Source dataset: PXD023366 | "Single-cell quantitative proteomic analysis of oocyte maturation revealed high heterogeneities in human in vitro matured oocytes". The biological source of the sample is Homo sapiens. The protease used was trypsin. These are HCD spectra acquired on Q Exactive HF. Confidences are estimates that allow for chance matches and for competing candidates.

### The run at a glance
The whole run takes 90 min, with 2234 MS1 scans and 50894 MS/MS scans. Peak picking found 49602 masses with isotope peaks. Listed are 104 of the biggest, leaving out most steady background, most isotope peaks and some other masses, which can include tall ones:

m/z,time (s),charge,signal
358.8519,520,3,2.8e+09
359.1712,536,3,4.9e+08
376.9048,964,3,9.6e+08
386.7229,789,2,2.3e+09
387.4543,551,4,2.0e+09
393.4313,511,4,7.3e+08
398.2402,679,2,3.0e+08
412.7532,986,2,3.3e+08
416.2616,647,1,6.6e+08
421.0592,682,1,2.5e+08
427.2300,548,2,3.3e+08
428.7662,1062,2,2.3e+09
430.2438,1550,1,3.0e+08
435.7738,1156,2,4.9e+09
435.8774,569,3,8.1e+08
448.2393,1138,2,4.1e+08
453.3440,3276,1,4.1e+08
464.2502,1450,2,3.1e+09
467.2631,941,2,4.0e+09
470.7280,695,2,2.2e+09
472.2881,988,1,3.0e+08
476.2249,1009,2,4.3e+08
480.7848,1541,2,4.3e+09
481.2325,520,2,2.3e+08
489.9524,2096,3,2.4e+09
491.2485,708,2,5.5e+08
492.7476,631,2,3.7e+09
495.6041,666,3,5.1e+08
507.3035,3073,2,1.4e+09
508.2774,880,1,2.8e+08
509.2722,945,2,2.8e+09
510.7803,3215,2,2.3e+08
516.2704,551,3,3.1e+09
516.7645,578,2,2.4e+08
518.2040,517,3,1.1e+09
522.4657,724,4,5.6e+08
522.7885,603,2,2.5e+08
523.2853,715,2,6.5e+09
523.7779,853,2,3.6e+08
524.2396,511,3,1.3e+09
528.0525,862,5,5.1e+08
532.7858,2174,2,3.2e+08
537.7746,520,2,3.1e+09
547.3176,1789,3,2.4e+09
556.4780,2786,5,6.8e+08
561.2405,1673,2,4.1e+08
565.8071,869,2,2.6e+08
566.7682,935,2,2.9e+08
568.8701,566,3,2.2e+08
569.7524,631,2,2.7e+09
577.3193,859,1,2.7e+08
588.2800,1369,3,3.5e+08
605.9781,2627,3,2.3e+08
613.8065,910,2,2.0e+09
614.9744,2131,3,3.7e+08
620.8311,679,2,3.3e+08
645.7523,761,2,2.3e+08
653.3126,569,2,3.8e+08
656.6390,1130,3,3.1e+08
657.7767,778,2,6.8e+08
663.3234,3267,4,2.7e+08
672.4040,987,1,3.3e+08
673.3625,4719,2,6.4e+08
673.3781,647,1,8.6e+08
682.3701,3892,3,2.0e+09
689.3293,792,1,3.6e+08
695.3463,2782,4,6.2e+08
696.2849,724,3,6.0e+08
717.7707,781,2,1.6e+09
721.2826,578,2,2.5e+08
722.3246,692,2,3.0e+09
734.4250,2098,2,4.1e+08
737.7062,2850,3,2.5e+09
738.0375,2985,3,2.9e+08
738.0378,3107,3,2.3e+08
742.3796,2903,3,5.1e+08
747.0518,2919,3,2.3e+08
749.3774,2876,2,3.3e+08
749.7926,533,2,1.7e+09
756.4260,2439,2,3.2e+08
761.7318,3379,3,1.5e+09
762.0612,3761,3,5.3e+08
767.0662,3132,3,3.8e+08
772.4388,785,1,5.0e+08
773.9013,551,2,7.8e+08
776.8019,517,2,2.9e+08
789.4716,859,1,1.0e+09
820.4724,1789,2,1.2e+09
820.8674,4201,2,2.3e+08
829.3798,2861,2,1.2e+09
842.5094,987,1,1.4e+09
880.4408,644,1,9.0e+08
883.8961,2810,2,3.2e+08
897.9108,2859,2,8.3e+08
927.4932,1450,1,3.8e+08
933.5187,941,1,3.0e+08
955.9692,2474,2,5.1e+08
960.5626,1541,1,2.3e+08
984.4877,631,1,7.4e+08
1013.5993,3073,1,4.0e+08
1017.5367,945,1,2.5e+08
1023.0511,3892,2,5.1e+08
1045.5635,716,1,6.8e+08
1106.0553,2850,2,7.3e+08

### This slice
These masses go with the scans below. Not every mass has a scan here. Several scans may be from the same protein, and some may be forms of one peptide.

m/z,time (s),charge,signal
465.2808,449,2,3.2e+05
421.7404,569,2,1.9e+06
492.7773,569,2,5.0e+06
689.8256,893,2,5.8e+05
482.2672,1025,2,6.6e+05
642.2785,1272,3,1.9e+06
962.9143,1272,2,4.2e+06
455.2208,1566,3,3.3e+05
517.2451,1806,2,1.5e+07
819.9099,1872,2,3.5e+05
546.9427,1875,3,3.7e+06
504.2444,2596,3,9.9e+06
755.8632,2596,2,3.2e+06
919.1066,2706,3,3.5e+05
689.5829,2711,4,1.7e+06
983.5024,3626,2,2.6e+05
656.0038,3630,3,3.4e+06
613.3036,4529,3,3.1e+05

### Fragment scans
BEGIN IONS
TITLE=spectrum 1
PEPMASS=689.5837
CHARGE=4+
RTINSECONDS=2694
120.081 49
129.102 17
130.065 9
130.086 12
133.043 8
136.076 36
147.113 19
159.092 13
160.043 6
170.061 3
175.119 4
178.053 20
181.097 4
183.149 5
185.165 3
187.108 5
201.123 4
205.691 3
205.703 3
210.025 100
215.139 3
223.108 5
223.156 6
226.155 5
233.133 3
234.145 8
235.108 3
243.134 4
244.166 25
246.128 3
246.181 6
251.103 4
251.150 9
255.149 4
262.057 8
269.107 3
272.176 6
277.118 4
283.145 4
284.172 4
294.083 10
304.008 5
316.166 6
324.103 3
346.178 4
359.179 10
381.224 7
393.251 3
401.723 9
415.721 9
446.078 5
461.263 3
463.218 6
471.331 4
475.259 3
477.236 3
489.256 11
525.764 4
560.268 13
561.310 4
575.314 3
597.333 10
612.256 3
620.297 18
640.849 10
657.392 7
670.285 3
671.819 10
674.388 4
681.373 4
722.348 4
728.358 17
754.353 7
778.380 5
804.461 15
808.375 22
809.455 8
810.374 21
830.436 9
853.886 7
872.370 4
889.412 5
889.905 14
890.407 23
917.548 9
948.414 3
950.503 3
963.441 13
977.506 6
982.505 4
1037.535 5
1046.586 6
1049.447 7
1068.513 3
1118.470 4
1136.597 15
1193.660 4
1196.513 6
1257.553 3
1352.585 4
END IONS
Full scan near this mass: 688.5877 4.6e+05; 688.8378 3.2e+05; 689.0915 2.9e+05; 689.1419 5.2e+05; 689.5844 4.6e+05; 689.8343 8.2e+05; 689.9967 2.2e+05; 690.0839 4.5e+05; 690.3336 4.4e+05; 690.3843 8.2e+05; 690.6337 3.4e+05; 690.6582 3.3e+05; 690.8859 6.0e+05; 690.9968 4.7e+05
ID: LTHHMPLFYC[+57.0215]LYENREEEFVK
How sure: 0.99
Other contenders: -
From: NACHT, LRR and PYD domains-containing protein 11 (NLRP11, P59045)
Identified fragments: 120.081 -> imm F, 136.076 -> imm Y, 890.407 -> y13²⁺ isotope, 808.375 -> y12²⁺, 147.113 -> y1, 620.297 -> b5, 129.102 -> y1-H2O, 728.358 -> y11²⁺, 889.905 -> y13²⁺, 963.441 -> y14²⁺, 130.086 -> y1-NH3, 489.256 -> b4, 359.179 -> b6²⁺, 671.819 -> y10²⁺, 830.436 -> b7, 415.721 -> b7²⁺, 133.043 -> imm C(cam), 977.506 -> b8, 246.181 -> y2, 525.764 -> y8²⁺, 215.139 -> b2, 1068.513 -> y16²⁺, 393.251 -> y3, 461.263 -> a4

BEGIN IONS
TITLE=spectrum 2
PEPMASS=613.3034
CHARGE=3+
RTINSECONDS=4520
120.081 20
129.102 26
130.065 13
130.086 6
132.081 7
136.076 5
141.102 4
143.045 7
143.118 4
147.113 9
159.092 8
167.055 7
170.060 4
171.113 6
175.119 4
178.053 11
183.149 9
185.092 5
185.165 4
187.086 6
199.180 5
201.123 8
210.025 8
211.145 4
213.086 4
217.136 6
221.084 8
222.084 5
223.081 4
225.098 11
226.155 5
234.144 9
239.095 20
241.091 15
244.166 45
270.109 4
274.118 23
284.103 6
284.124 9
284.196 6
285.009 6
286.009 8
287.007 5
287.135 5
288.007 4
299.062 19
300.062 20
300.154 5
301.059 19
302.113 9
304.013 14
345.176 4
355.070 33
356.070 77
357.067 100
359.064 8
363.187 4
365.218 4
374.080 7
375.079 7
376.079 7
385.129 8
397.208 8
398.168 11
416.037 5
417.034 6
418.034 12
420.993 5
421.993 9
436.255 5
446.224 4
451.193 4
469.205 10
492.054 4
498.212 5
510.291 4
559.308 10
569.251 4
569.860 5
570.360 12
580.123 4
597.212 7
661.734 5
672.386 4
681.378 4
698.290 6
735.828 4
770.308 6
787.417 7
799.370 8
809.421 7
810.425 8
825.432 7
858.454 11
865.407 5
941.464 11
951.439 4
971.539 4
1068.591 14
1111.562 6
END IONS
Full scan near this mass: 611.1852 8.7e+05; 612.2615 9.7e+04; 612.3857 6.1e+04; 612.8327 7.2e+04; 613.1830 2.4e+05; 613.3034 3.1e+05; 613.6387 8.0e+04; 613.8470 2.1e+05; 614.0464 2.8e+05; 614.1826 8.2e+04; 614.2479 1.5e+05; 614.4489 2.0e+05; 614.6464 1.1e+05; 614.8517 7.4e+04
ID: DWPDGQAPIADILSDPK
How sure: 0.99
Other contenders: -
From: NACHT, LRR and PYD domains-containing protein 11 (NLRP11, P59045)
Identified fragments: 244.166 -> y2, 129.102 -> y1-H2O, 274.118 -> a2, 1068.591 -> y10, 858.454 -> y8, 559.308 -> y5, 302.113 -> b2, 147.113 -> y1, 159.092 -> imm W, 787.417 -> y7, 130.086 -> y1-NH3, 284.103 -> b2-H2O, 770.308 -> b7, 226.155 -> y2-H2O, 446.224 -> y4, 971.539 -> y9, 672.386 -> y6
Apparently also in the isolation window: LGLMEMIAFAK/2 at m/z 612.33, with 171.113 -> b2, 284.196 -> b3, 365.218 -> y3, 436.255 -> y4, 809.421 -> y7

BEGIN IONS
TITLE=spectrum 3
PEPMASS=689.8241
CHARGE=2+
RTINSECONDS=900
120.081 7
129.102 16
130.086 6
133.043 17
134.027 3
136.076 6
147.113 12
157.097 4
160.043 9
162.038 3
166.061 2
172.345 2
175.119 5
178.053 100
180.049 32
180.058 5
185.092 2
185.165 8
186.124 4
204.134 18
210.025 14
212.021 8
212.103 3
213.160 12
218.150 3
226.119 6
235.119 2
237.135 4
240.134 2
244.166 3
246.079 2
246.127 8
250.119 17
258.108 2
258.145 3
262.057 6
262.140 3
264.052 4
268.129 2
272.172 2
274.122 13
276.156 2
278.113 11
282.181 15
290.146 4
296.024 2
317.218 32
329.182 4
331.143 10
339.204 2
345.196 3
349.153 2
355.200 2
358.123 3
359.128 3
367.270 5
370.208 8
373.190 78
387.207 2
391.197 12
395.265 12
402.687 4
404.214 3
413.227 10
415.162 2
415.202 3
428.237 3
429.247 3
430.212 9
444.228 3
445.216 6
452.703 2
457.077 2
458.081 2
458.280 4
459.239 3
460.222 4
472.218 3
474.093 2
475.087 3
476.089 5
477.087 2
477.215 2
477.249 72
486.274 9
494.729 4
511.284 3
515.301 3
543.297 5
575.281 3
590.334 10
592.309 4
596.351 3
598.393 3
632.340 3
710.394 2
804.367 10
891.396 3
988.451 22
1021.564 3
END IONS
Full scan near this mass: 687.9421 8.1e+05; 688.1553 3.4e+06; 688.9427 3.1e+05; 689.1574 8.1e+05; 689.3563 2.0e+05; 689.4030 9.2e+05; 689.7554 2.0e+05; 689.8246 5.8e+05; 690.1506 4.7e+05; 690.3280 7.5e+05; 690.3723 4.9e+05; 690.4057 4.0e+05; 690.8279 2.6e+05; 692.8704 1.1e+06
ID: NYLPSPC[+57.0215]QSGQK
How sure: 0.55
Other contenders: -
From: Oxytocin-neurophysin 1 (OXT, P01178) (or a close relative), if the peptide is right
Identified fragments: 373.190 -> b3-H2O, 988.451 -> y9, 133.043 -> imm C(cam), 250.119 -> a2, 129.102 -> y1-H2O, 391.197 -> b3, 147.113 -> y1, 278.113 -> b2, 804.367 -> y7, 136.076 -> imm Y, 130.086 -> y1-NH3, 402.687 -> y7²⁺, 494.729 -> y9²⁺, 258.145 -> y2-NH3, 575.281 -> b5, 891.396 -> y8

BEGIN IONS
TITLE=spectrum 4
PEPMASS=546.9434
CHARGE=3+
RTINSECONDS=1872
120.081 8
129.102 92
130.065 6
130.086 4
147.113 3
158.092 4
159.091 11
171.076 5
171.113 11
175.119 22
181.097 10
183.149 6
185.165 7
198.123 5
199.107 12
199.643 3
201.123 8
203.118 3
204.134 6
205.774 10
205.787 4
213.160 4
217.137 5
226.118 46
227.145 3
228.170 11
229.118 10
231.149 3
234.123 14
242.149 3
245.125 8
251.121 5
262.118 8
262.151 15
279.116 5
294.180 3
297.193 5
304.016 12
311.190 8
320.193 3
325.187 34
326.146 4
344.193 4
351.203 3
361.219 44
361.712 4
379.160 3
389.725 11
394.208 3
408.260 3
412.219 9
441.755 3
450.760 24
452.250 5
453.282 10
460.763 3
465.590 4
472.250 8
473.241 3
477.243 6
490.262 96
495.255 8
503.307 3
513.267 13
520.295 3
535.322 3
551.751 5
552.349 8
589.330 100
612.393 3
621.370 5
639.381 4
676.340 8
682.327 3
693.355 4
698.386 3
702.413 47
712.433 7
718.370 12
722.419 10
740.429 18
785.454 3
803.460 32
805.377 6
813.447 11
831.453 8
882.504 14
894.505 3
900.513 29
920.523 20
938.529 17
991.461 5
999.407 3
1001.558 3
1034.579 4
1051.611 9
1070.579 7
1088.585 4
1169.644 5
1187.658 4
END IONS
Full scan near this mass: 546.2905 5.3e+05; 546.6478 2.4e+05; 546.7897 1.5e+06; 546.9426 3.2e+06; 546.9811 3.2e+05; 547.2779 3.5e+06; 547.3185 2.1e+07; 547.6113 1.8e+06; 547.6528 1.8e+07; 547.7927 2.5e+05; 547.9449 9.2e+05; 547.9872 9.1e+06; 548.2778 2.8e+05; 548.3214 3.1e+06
ID: KFMLQWESHTFGK
How sure: 0.90
Other contenders: -
From: NACHT, LRR and PYD domains-containing protein 11 (NLRP11, P59045)
Identified fragments: 129.102 -> y1-H2O, 159.091 -> imm W, 120.081 -> imm F, 676.340 -> y6, 204.134 -> y2, 805.377 -> y7, 551.751 -> y9-NH3²⁺, 452.250 -> y4, 991.461 -> y8, 130.086 -> y1-NH3, 682.327 -> y11²⁺, 351.203 -> y3, 473.241 -> b7-H2O²⁺, 147.113 -> y1, 520.295 -> b4
Apparently also in the isolation window: KVPQVSTPTLVEVSR/3 at m/z 547.32, with 175.119 -> y1, 228.170 -> b2, 262.151 -> y2, 361.219 -> y3, 453.282 -> b4, 490.262 -> y4, 552.349 -> b5, 589.330 -> y5, 639.381 -> b6, 702.413 -> y6, 740.429 -> b7, 803.460 -> y7, 900.513 -> y8, 938.529 -> b9, 1001.558 -> y9, 1051.611 -> b10, 1187.658 -> y11

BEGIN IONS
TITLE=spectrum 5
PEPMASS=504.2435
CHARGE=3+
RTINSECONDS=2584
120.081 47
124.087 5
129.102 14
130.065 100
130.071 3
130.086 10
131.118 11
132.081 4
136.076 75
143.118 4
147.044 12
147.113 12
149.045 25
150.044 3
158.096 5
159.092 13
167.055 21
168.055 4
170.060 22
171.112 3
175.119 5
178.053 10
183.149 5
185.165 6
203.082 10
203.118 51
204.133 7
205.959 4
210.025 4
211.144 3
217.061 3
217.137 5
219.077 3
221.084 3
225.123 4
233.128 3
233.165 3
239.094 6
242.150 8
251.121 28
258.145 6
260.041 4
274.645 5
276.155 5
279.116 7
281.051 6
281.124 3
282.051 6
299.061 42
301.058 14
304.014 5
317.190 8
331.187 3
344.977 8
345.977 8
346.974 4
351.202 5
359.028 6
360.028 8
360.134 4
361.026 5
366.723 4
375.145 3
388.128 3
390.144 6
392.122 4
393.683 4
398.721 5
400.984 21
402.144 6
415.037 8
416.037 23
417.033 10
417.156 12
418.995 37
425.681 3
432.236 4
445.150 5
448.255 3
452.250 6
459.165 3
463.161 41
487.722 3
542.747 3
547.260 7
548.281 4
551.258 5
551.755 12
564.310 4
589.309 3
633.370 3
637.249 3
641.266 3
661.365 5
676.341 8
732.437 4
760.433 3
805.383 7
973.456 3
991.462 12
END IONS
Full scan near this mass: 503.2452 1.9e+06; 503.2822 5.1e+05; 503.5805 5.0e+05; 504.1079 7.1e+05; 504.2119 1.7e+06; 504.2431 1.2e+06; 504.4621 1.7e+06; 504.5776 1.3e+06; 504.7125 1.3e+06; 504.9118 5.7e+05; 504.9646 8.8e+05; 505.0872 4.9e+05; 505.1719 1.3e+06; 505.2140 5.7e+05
Relative to scan 4, this peptide measures about 128.10 Da lighter. Recurring here: scan 4's y1, y2, y3, y4, y6, y7 and y8.
ID: FMLQWESHTFGK
How sure: 0.99
Other contenders: -
From: NACHT, LRR and PYD domains-containing protein 11 (NLRP11, P59045)
Identified fragments: 120.081 -> imm F, 251.121 -> a2, 129.102 -> y1-H2O, 159.092 -> imm W, 147.113 -> y1, 991.462 -> y8, 551.755 -> y9-NH3²⁺, 130.086 -> y1-NH3, 676.341 -> y6, 204.133 -> y2, 805.383 -> y7, 279.116 -> b2, 452.250 -> y4, 551.258 -> y9-H2O²⁺, 351.202 -> y3, 487.722 -> y8-NH3²⁺, 589.309 -> y5, 973.456 -> y8-H2O

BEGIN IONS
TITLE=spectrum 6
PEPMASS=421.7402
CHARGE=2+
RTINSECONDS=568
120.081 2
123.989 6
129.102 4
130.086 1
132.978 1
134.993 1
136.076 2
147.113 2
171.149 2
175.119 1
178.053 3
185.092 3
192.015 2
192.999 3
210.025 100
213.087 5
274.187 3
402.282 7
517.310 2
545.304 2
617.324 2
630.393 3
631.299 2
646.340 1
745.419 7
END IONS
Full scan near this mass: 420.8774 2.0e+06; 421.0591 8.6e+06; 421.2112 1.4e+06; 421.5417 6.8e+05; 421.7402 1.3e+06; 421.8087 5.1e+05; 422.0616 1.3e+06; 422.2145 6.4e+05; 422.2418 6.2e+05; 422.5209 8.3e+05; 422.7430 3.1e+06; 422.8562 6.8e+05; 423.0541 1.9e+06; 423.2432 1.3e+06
ID: PDLDVRK
How sure: 0.99
Other contenders: -
From: Oxytocin-neurophysin 1 (OXT, P01178)
Identified fragments: 402.282 -> y3, 745.419 -> y6, 213.087 -> b2, 129.102 -> y1-H2O, 630.393 -> y5, 185.092 -> a2, 517.310 -> y4, 147.113 -> y1, 130.086 -> y1-NH3

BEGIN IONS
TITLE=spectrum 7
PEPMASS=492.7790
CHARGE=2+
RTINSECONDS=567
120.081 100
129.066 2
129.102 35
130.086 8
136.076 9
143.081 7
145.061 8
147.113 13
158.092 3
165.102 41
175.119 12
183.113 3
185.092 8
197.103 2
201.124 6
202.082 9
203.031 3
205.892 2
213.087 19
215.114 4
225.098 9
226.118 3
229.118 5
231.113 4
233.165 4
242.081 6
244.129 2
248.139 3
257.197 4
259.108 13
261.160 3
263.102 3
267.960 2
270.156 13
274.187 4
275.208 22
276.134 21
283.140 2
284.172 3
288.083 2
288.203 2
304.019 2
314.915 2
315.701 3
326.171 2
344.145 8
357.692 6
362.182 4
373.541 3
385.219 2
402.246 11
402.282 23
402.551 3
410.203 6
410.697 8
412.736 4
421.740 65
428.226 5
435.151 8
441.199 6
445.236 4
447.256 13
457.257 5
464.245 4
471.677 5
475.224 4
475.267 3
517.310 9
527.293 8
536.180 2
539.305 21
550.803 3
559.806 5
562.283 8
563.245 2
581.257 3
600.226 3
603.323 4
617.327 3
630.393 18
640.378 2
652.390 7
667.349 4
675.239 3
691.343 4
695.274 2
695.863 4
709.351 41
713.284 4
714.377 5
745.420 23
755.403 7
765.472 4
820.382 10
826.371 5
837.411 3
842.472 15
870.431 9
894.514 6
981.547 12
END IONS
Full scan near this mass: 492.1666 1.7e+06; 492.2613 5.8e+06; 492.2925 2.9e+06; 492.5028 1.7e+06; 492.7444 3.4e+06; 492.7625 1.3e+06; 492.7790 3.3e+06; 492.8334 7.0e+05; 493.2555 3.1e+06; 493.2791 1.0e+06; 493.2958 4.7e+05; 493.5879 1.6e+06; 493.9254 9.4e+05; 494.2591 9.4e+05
Against scan 6, this peptide measures about 142.08 Da heavier. The two peak together, so the shorter may have broken off the longer in the ion source. Recurring here: scan 6's y1, y3, y4, y5 and y6.
ID: AAPDLDVRK
How sure: 0.99
Other contenders: -
From: Oxytocin-neurophysin 1 (OXT, P01178)
Identified fragments: 421.740 -> y7²⁺, 129.102 -> y1-H2O, 745.420 -> y6, 402.282 -> y3, 630.393 -> y5, 842.472 -> y7, 147.113 -> y1, 517.310 -> y4, 130.086 -> y1-NH3, 344.145 -> DLD internal, 143.081 -> b2, 441.199 -> PDLD internal, 457.257 -> y8²⁺, 412.736 -> y7-H2O²⁺, 315.701 -> y5²⁺, 326.171 -> PDL internal
Apparently also in the isolation window: FQFDGDKK/2 at m/z 492.74, with 275.208 -> y2, 276.134 -> b2, 447.256 -> y4, 562.283 -> y5, 709.351 -> y6, 837.411 -> y7

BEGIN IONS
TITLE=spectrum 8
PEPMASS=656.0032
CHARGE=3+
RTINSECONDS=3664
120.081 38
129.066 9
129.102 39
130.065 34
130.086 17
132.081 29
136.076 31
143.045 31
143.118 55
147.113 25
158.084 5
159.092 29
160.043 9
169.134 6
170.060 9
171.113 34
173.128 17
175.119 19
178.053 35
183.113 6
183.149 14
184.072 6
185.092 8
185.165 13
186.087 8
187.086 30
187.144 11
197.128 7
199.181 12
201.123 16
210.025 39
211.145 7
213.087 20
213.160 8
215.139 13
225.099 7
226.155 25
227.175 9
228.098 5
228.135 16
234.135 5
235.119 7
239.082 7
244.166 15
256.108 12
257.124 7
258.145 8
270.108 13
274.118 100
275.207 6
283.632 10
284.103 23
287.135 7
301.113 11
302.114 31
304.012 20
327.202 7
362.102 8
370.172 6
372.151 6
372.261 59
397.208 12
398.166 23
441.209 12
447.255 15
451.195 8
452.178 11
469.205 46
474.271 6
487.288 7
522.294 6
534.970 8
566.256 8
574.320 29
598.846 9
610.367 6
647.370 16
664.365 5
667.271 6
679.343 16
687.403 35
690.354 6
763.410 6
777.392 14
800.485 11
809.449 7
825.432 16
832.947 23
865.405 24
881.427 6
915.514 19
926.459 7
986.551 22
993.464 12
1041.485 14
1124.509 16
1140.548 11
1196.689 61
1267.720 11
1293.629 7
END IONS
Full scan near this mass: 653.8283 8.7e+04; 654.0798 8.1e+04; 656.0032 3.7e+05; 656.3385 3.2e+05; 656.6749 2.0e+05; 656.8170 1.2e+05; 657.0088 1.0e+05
Against scan 2, the neutral mass is about 128.10 Da heavier. The peaks in common include scan 2's b2 and y1. Shifted by that mass: scan 2's y2 to 372.261 (y3 here), y4 to 574.320 (y5 here), y5 to 687.403 (y6 here), y6 to 800.485 (y7 here), y7 to 915.514 (y8 here).
ID: DWPDGQAPIADILSDPKK
How sure: 0.99
Other contenders: -
From: NACHT, LRR and PYD domains-containing protein 11 (NLRP11, P59045)
Identified fragments: 274.118 -> a2, 1196.689 -> y11, 372.261 -> y3, 469.205 -> PDGQA internal, 129.102 -> y1-H2O, 687.403 -> y6, 302.114 -> b2, 574.320 -> y5, 159.092 -> imm W, 147.113 -> y1, 284.103 -> b2-H2O, 832.947 -> y16²⁺, 398.166 -> PDGQ internal, 986.551 -> y9, 915.514 -> y8, 130.086 -> y1-NH3, 270.108 -> PDG internal, 397.208 -> PIAD internal, 800.485 -> y7, 1267.720 -> y12, 301.113 -> DGQ internal, 598.846 -> y11²⁺, 566.256 -> PDGQAP internal, 487.288 -> y4, 257.124 -> GQA internal, 372.151 -> DGQA internal, 275.207 -> y2

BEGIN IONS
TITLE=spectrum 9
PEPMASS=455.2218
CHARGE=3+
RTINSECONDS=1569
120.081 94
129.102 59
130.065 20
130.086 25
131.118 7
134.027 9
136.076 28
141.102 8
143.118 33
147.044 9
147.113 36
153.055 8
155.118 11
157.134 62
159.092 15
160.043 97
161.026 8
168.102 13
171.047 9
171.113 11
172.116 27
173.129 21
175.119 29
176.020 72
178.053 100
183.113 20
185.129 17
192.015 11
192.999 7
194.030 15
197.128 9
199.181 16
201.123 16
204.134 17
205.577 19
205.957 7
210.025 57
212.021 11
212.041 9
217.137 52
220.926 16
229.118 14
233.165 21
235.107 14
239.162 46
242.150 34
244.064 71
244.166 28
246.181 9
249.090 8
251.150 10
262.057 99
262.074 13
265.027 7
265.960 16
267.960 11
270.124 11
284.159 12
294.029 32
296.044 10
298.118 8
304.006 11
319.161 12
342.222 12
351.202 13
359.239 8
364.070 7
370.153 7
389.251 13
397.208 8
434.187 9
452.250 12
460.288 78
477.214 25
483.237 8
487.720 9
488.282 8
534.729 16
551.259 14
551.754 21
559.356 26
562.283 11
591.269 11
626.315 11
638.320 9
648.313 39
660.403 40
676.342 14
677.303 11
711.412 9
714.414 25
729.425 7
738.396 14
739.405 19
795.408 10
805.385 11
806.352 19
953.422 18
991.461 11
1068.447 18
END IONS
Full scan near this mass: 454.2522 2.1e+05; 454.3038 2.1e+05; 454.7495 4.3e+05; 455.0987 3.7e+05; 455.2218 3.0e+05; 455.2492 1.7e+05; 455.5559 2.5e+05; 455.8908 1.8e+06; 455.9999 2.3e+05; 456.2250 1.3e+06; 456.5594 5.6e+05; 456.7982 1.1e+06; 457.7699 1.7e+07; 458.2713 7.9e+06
Compared with scan 5, the neutral mass is about 147.07 Da lighter. Recurring here: scan 5's y1, y2, y3, y4, y6, y7 and y8.
ID: MLQWESHTFGK
How sure: 0.95
Other contenders: -
From: NACHT, LRR and PYD domains-containing protein 11 (NLRP11, P59045)
Identified fragments: 120.081 -> imm F, 129.102 -> y1-H2O, 217.137 -> a2, 147.113 -> y1, 130.086 -> y1-NH3, 551.754 -> y9-NH3²⁺, 204.134 -> y2, 159.092 -> imm W, 551.259 -> y9-H2O²⁺, 676.342 -> y6, 351.202 -> y3, 452.250 -> y4, 991.461 -> y8, 805.385 -> y7, 487.720 -> y8-NH3²⁺

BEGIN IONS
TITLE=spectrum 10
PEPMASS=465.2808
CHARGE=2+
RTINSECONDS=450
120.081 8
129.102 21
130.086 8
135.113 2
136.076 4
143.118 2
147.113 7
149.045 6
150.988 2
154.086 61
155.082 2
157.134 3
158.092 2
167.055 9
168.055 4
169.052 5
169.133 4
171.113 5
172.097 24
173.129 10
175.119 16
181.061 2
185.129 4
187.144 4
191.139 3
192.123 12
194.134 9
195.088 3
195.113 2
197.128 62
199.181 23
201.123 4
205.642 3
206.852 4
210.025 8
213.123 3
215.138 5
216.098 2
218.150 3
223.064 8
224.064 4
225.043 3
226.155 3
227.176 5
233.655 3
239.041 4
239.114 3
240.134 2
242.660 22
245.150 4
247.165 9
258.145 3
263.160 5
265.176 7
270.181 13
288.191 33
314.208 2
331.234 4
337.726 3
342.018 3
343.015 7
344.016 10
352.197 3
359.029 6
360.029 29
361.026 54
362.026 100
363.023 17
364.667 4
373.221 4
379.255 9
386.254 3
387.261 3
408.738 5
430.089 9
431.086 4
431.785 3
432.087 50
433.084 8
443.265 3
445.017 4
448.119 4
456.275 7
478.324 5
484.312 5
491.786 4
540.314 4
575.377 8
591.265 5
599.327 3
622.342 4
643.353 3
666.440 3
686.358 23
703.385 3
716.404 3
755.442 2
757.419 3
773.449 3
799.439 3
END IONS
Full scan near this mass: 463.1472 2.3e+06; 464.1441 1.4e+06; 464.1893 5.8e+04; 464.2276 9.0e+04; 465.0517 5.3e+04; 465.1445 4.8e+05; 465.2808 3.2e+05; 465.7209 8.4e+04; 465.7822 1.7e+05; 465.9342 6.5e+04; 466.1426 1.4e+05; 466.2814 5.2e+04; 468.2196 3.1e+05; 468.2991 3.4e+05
ID: LISSRPTR
How sure: 0.40
Other contenders: -
From: NACHT, LRR and PYD domains-containing protein 11 (NLRP11, P59045), if the peptide is right
Identified fragments: 686.358 -> y6-NH3, 199.181 -> a2, 175.119 -> y1, 456.275 -> precursor-H2O²⁺, 227.176 -> b2, 408.738 -> y7²⁺, 373.221 -> y3, 540.314 -> b5-NH3, 352.197 -> y6²⁺, 703.385 -> y6, 799.439 -> y7-NH3, 599.327 -> y5-NH3, 314.208 -> b3, 755.442 -> b7, 158.092 -> y1-NH3

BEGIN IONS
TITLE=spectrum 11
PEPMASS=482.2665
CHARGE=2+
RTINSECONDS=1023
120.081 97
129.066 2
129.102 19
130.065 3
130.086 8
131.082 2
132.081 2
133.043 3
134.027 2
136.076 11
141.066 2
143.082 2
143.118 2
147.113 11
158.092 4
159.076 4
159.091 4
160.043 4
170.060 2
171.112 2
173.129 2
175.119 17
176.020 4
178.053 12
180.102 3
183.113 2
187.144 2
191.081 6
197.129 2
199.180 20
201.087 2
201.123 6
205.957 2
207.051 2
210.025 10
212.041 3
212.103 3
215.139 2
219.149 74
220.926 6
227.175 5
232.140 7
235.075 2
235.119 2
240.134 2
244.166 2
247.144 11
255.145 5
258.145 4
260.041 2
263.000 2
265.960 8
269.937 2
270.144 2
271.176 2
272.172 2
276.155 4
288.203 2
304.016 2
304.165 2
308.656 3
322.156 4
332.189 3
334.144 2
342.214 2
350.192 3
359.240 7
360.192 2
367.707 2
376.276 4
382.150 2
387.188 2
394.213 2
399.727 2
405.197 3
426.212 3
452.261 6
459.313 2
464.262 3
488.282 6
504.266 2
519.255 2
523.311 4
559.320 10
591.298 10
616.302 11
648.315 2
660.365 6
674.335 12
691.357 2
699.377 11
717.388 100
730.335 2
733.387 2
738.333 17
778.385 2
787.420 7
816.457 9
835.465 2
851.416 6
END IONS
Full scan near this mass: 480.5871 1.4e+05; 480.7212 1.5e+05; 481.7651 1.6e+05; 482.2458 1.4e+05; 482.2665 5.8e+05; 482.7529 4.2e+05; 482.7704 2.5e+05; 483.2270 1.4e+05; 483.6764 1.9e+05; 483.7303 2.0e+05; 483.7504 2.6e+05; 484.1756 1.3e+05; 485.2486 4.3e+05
ID: FVGTAEALR
How sure: 0.99
Other contenders: -
From: Oxytocin-neurophysin 1 (OXT, P01178) (or a close relative)
Identified fragments: 717.388 -> y7, 120.081 -> imm F, 219.149 -> a2, 175.119 -> y1, 699.377 -> y7-H2O, 247.144 -> b2, 559.320 -> y5, 816.457 -> y8, 359.240 -> y3, 660.365 -> y6, 488.282 -> y4, 258.145 -> VGT internal, 158.092 -> y1-NH3, 159.076 -> GT internal, 350.192 -> y7-H2O²⁺, 342.214 -> y3-NH3, 131.082 -> GT-CO internal, 288.203 -> y2, 201.087 -> AE internal, 304.165 -> b3, 240.134 -> VGT-H2O internal, 271.176 -> y2-NH3, 399.727 -> y8-H2O²⁺, 141.066 -> GT-H2O internal

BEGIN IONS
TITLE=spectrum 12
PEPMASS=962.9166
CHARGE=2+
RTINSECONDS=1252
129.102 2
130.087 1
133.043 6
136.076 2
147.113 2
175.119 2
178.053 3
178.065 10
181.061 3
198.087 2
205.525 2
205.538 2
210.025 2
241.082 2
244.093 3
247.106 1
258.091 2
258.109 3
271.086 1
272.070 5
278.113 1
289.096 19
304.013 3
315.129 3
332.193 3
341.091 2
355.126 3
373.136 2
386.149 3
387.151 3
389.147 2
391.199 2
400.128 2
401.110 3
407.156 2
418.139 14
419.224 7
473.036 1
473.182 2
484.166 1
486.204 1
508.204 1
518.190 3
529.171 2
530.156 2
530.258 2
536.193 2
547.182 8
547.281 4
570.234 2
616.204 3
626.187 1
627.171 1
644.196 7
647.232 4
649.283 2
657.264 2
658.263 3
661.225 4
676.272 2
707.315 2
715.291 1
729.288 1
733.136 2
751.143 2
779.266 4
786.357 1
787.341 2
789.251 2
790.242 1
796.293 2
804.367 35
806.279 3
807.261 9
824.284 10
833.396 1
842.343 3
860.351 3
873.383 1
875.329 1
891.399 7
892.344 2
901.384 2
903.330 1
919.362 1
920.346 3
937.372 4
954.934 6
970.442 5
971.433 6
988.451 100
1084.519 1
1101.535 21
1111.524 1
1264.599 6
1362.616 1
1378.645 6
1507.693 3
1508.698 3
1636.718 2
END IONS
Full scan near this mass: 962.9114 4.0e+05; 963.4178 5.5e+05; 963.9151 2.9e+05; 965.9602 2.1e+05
ID: C[+57.0215]QEENYLPSPC[+57.0215]QSGQK
How sure: 0.99
Other contenders: -
From: Oxytocin-neurophysin 1 (OXT, P01178) (or a close relative)
Identified fragments: 988.451 -> y9, 804.367 -> y7, 1101.535 -> y10, 289.096 -> b2, 418.139 -> b3, 824.284 -> b6, 807.261 -> b6-NH3, 547.182 -> b4, 891.399 -> y8, 419.224 -> y4, 644.196 -> b5-NH3, 133.043 -> a1, 1378.645 -> y12, 971.433 -> y9-NH3, 1264.599 -> y11, 970.442 -> y9-H2O, 272.070 -> b2-NH3, 661.225 -> b5, 937.372 -> b7, 547.281 -> y5, 387.151 -> QEE internal, 332.193 -> y3, 244.093 -> EN internal, 658.263 -> PC[+57.0215]QSGQ internal, 806.279 -> b6-H2O, 920.346 -> b7-NH3, 386.149 -> PC[+57.0215]Q internal, 401.110 -> b3-NH3, 258.109 -> QE internal, 355.126 -> EEN-H2O internal, 1508.698 -> y13 isotope, 1507.693 -> y13, 657.264 -> PSPC[+57.0215]QS internal, 400.128 -> b3-H2O, 373.136 -> EEN internal, 787.341 -> y7-NH3, 1636.718 -> y14, 530.156 -> b4-NH3, 570.234 -> PSPC[+57.0215]Q internal, 136.076 -> imm Y, 529.171 -> b4-H2O, 473.182 -> SPC[+57.0215]Q internal, 707.315 -> y6, 796.293 -> a6, 391.199 -> NYL internal, 389.147 -> ENY-H2O internal, 407.156 -> ENY internal, 147.113 -> y1, 129.102 -> y1-H2O, 258.091 -> PC[+57.0215] internal, 530.258 -> y5-NH3, 786.357 -> y7-H2O, 278.113 -> NY internal, 271.086 -> b2-H2O, 130.087 -> y1-NH3, 919.362 -> b7-H2O, 873.383 -> y8-H2O

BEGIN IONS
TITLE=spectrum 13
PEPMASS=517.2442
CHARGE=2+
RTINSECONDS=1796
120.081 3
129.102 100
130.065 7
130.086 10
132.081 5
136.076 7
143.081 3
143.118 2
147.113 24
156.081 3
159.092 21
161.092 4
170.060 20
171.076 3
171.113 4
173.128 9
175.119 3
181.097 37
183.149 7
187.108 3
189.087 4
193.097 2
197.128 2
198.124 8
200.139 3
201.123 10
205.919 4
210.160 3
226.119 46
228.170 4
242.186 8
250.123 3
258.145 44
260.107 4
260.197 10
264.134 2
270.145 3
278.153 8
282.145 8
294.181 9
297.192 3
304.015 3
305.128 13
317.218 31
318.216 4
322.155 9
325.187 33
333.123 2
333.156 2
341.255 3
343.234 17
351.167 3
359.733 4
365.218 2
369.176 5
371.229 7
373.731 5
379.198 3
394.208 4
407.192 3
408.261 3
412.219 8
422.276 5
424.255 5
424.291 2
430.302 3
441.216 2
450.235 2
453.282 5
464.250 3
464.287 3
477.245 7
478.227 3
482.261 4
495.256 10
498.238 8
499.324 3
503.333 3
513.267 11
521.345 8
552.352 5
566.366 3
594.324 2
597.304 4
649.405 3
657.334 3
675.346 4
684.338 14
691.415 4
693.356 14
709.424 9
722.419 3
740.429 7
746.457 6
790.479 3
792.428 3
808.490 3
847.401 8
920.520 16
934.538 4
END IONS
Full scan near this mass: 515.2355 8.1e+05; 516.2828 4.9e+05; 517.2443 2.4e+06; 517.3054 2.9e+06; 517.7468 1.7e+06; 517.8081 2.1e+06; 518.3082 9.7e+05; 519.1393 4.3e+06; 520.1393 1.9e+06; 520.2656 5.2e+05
ID: WYSVGYMK
How sure: 0.90
Other contenders: -
From: NACHT, LRR and PYD domains-containing protein 11 (NLRP11, P59045)
Identified fragments: 129.102 -> y1-H2O, 147.113 -> y1, 159.092 -> imm W, 684.338 -> y6, 130.086 -> y1-NH3, 322.155 -> a2, 847.401 -> y7, 498.238 -> y4, 278.153 -> y2, 136.076 -> imm Y, 597.304 -> y5, 441.216 -> y3

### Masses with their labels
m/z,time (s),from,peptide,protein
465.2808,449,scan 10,LISSRPTR (only a guess),"NLRP11, if the peptide is right"
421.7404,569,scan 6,PDLDVRK,OXT
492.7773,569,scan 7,AAPDLDVRK,OXT
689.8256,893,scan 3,NYLPSPC[+57.0215]QSGQK (uncertain),"OXT (or a close relative), if the peptide is right"
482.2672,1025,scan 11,FVGTAEALR,OXT (or a close relative)
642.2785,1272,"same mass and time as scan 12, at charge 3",C[+57.0215]QEENYLPSPC[+57.0215]QSGQK,OXT (or a close relative)
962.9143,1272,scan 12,C[+57.0215]QEENYLPSPC[+57.0215]QSGQK,OXT (or a close relative)
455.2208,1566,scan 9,MLQWESHTFGK,NLRP11
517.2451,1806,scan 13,WYSVGYMK,NLRP11
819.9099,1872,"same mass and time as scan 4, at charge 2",KFMLQWESHTFGK,NLRP11
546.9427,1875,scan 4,KFMLQWESHTFGK,NLRP11
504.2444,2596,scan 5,FMLQWESHTFGK,NLRP11
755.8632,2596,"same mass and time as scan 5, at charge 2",FMLQWESHTFGK,NLRP11
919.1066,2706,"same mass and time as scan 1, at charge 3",LTHHMPLFYC[+57.0215]LYENREEEFVK,NLRP11
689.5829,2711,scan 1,LTHHMPLFYC[+57.0215]LYENREEEFVK,NLRP11
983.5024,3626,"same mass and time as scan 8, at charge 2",DWPDGQAPIADILSDPKK,NLRP11
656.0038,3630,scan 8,DWPDGQAPIADILSDPKK,NLRP11
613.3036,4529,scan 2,DWPDGQAPIADILSDPK,NLRP11

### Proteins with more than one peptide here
- Scans 1, 2, 4, 5, 8, 9 and 13: 7 peptides of NACHT, LRR and PYD domains-containing protein 11 (NLRP11, P59045). These scans cover residues 103-115, 206-223, 523-530 and 539-559 of its 1033 residues. Scan 10 may belong here too.
- Scans 6, 7, 11 and 12: 4 peptides of Oxytocin-neurophysin 1 (OXT, P01178). These scans cover residues 32-40 and 66-90 of its 125 residues. 2 of the peptides could also come from a close relative. Scan 3 may belong here too.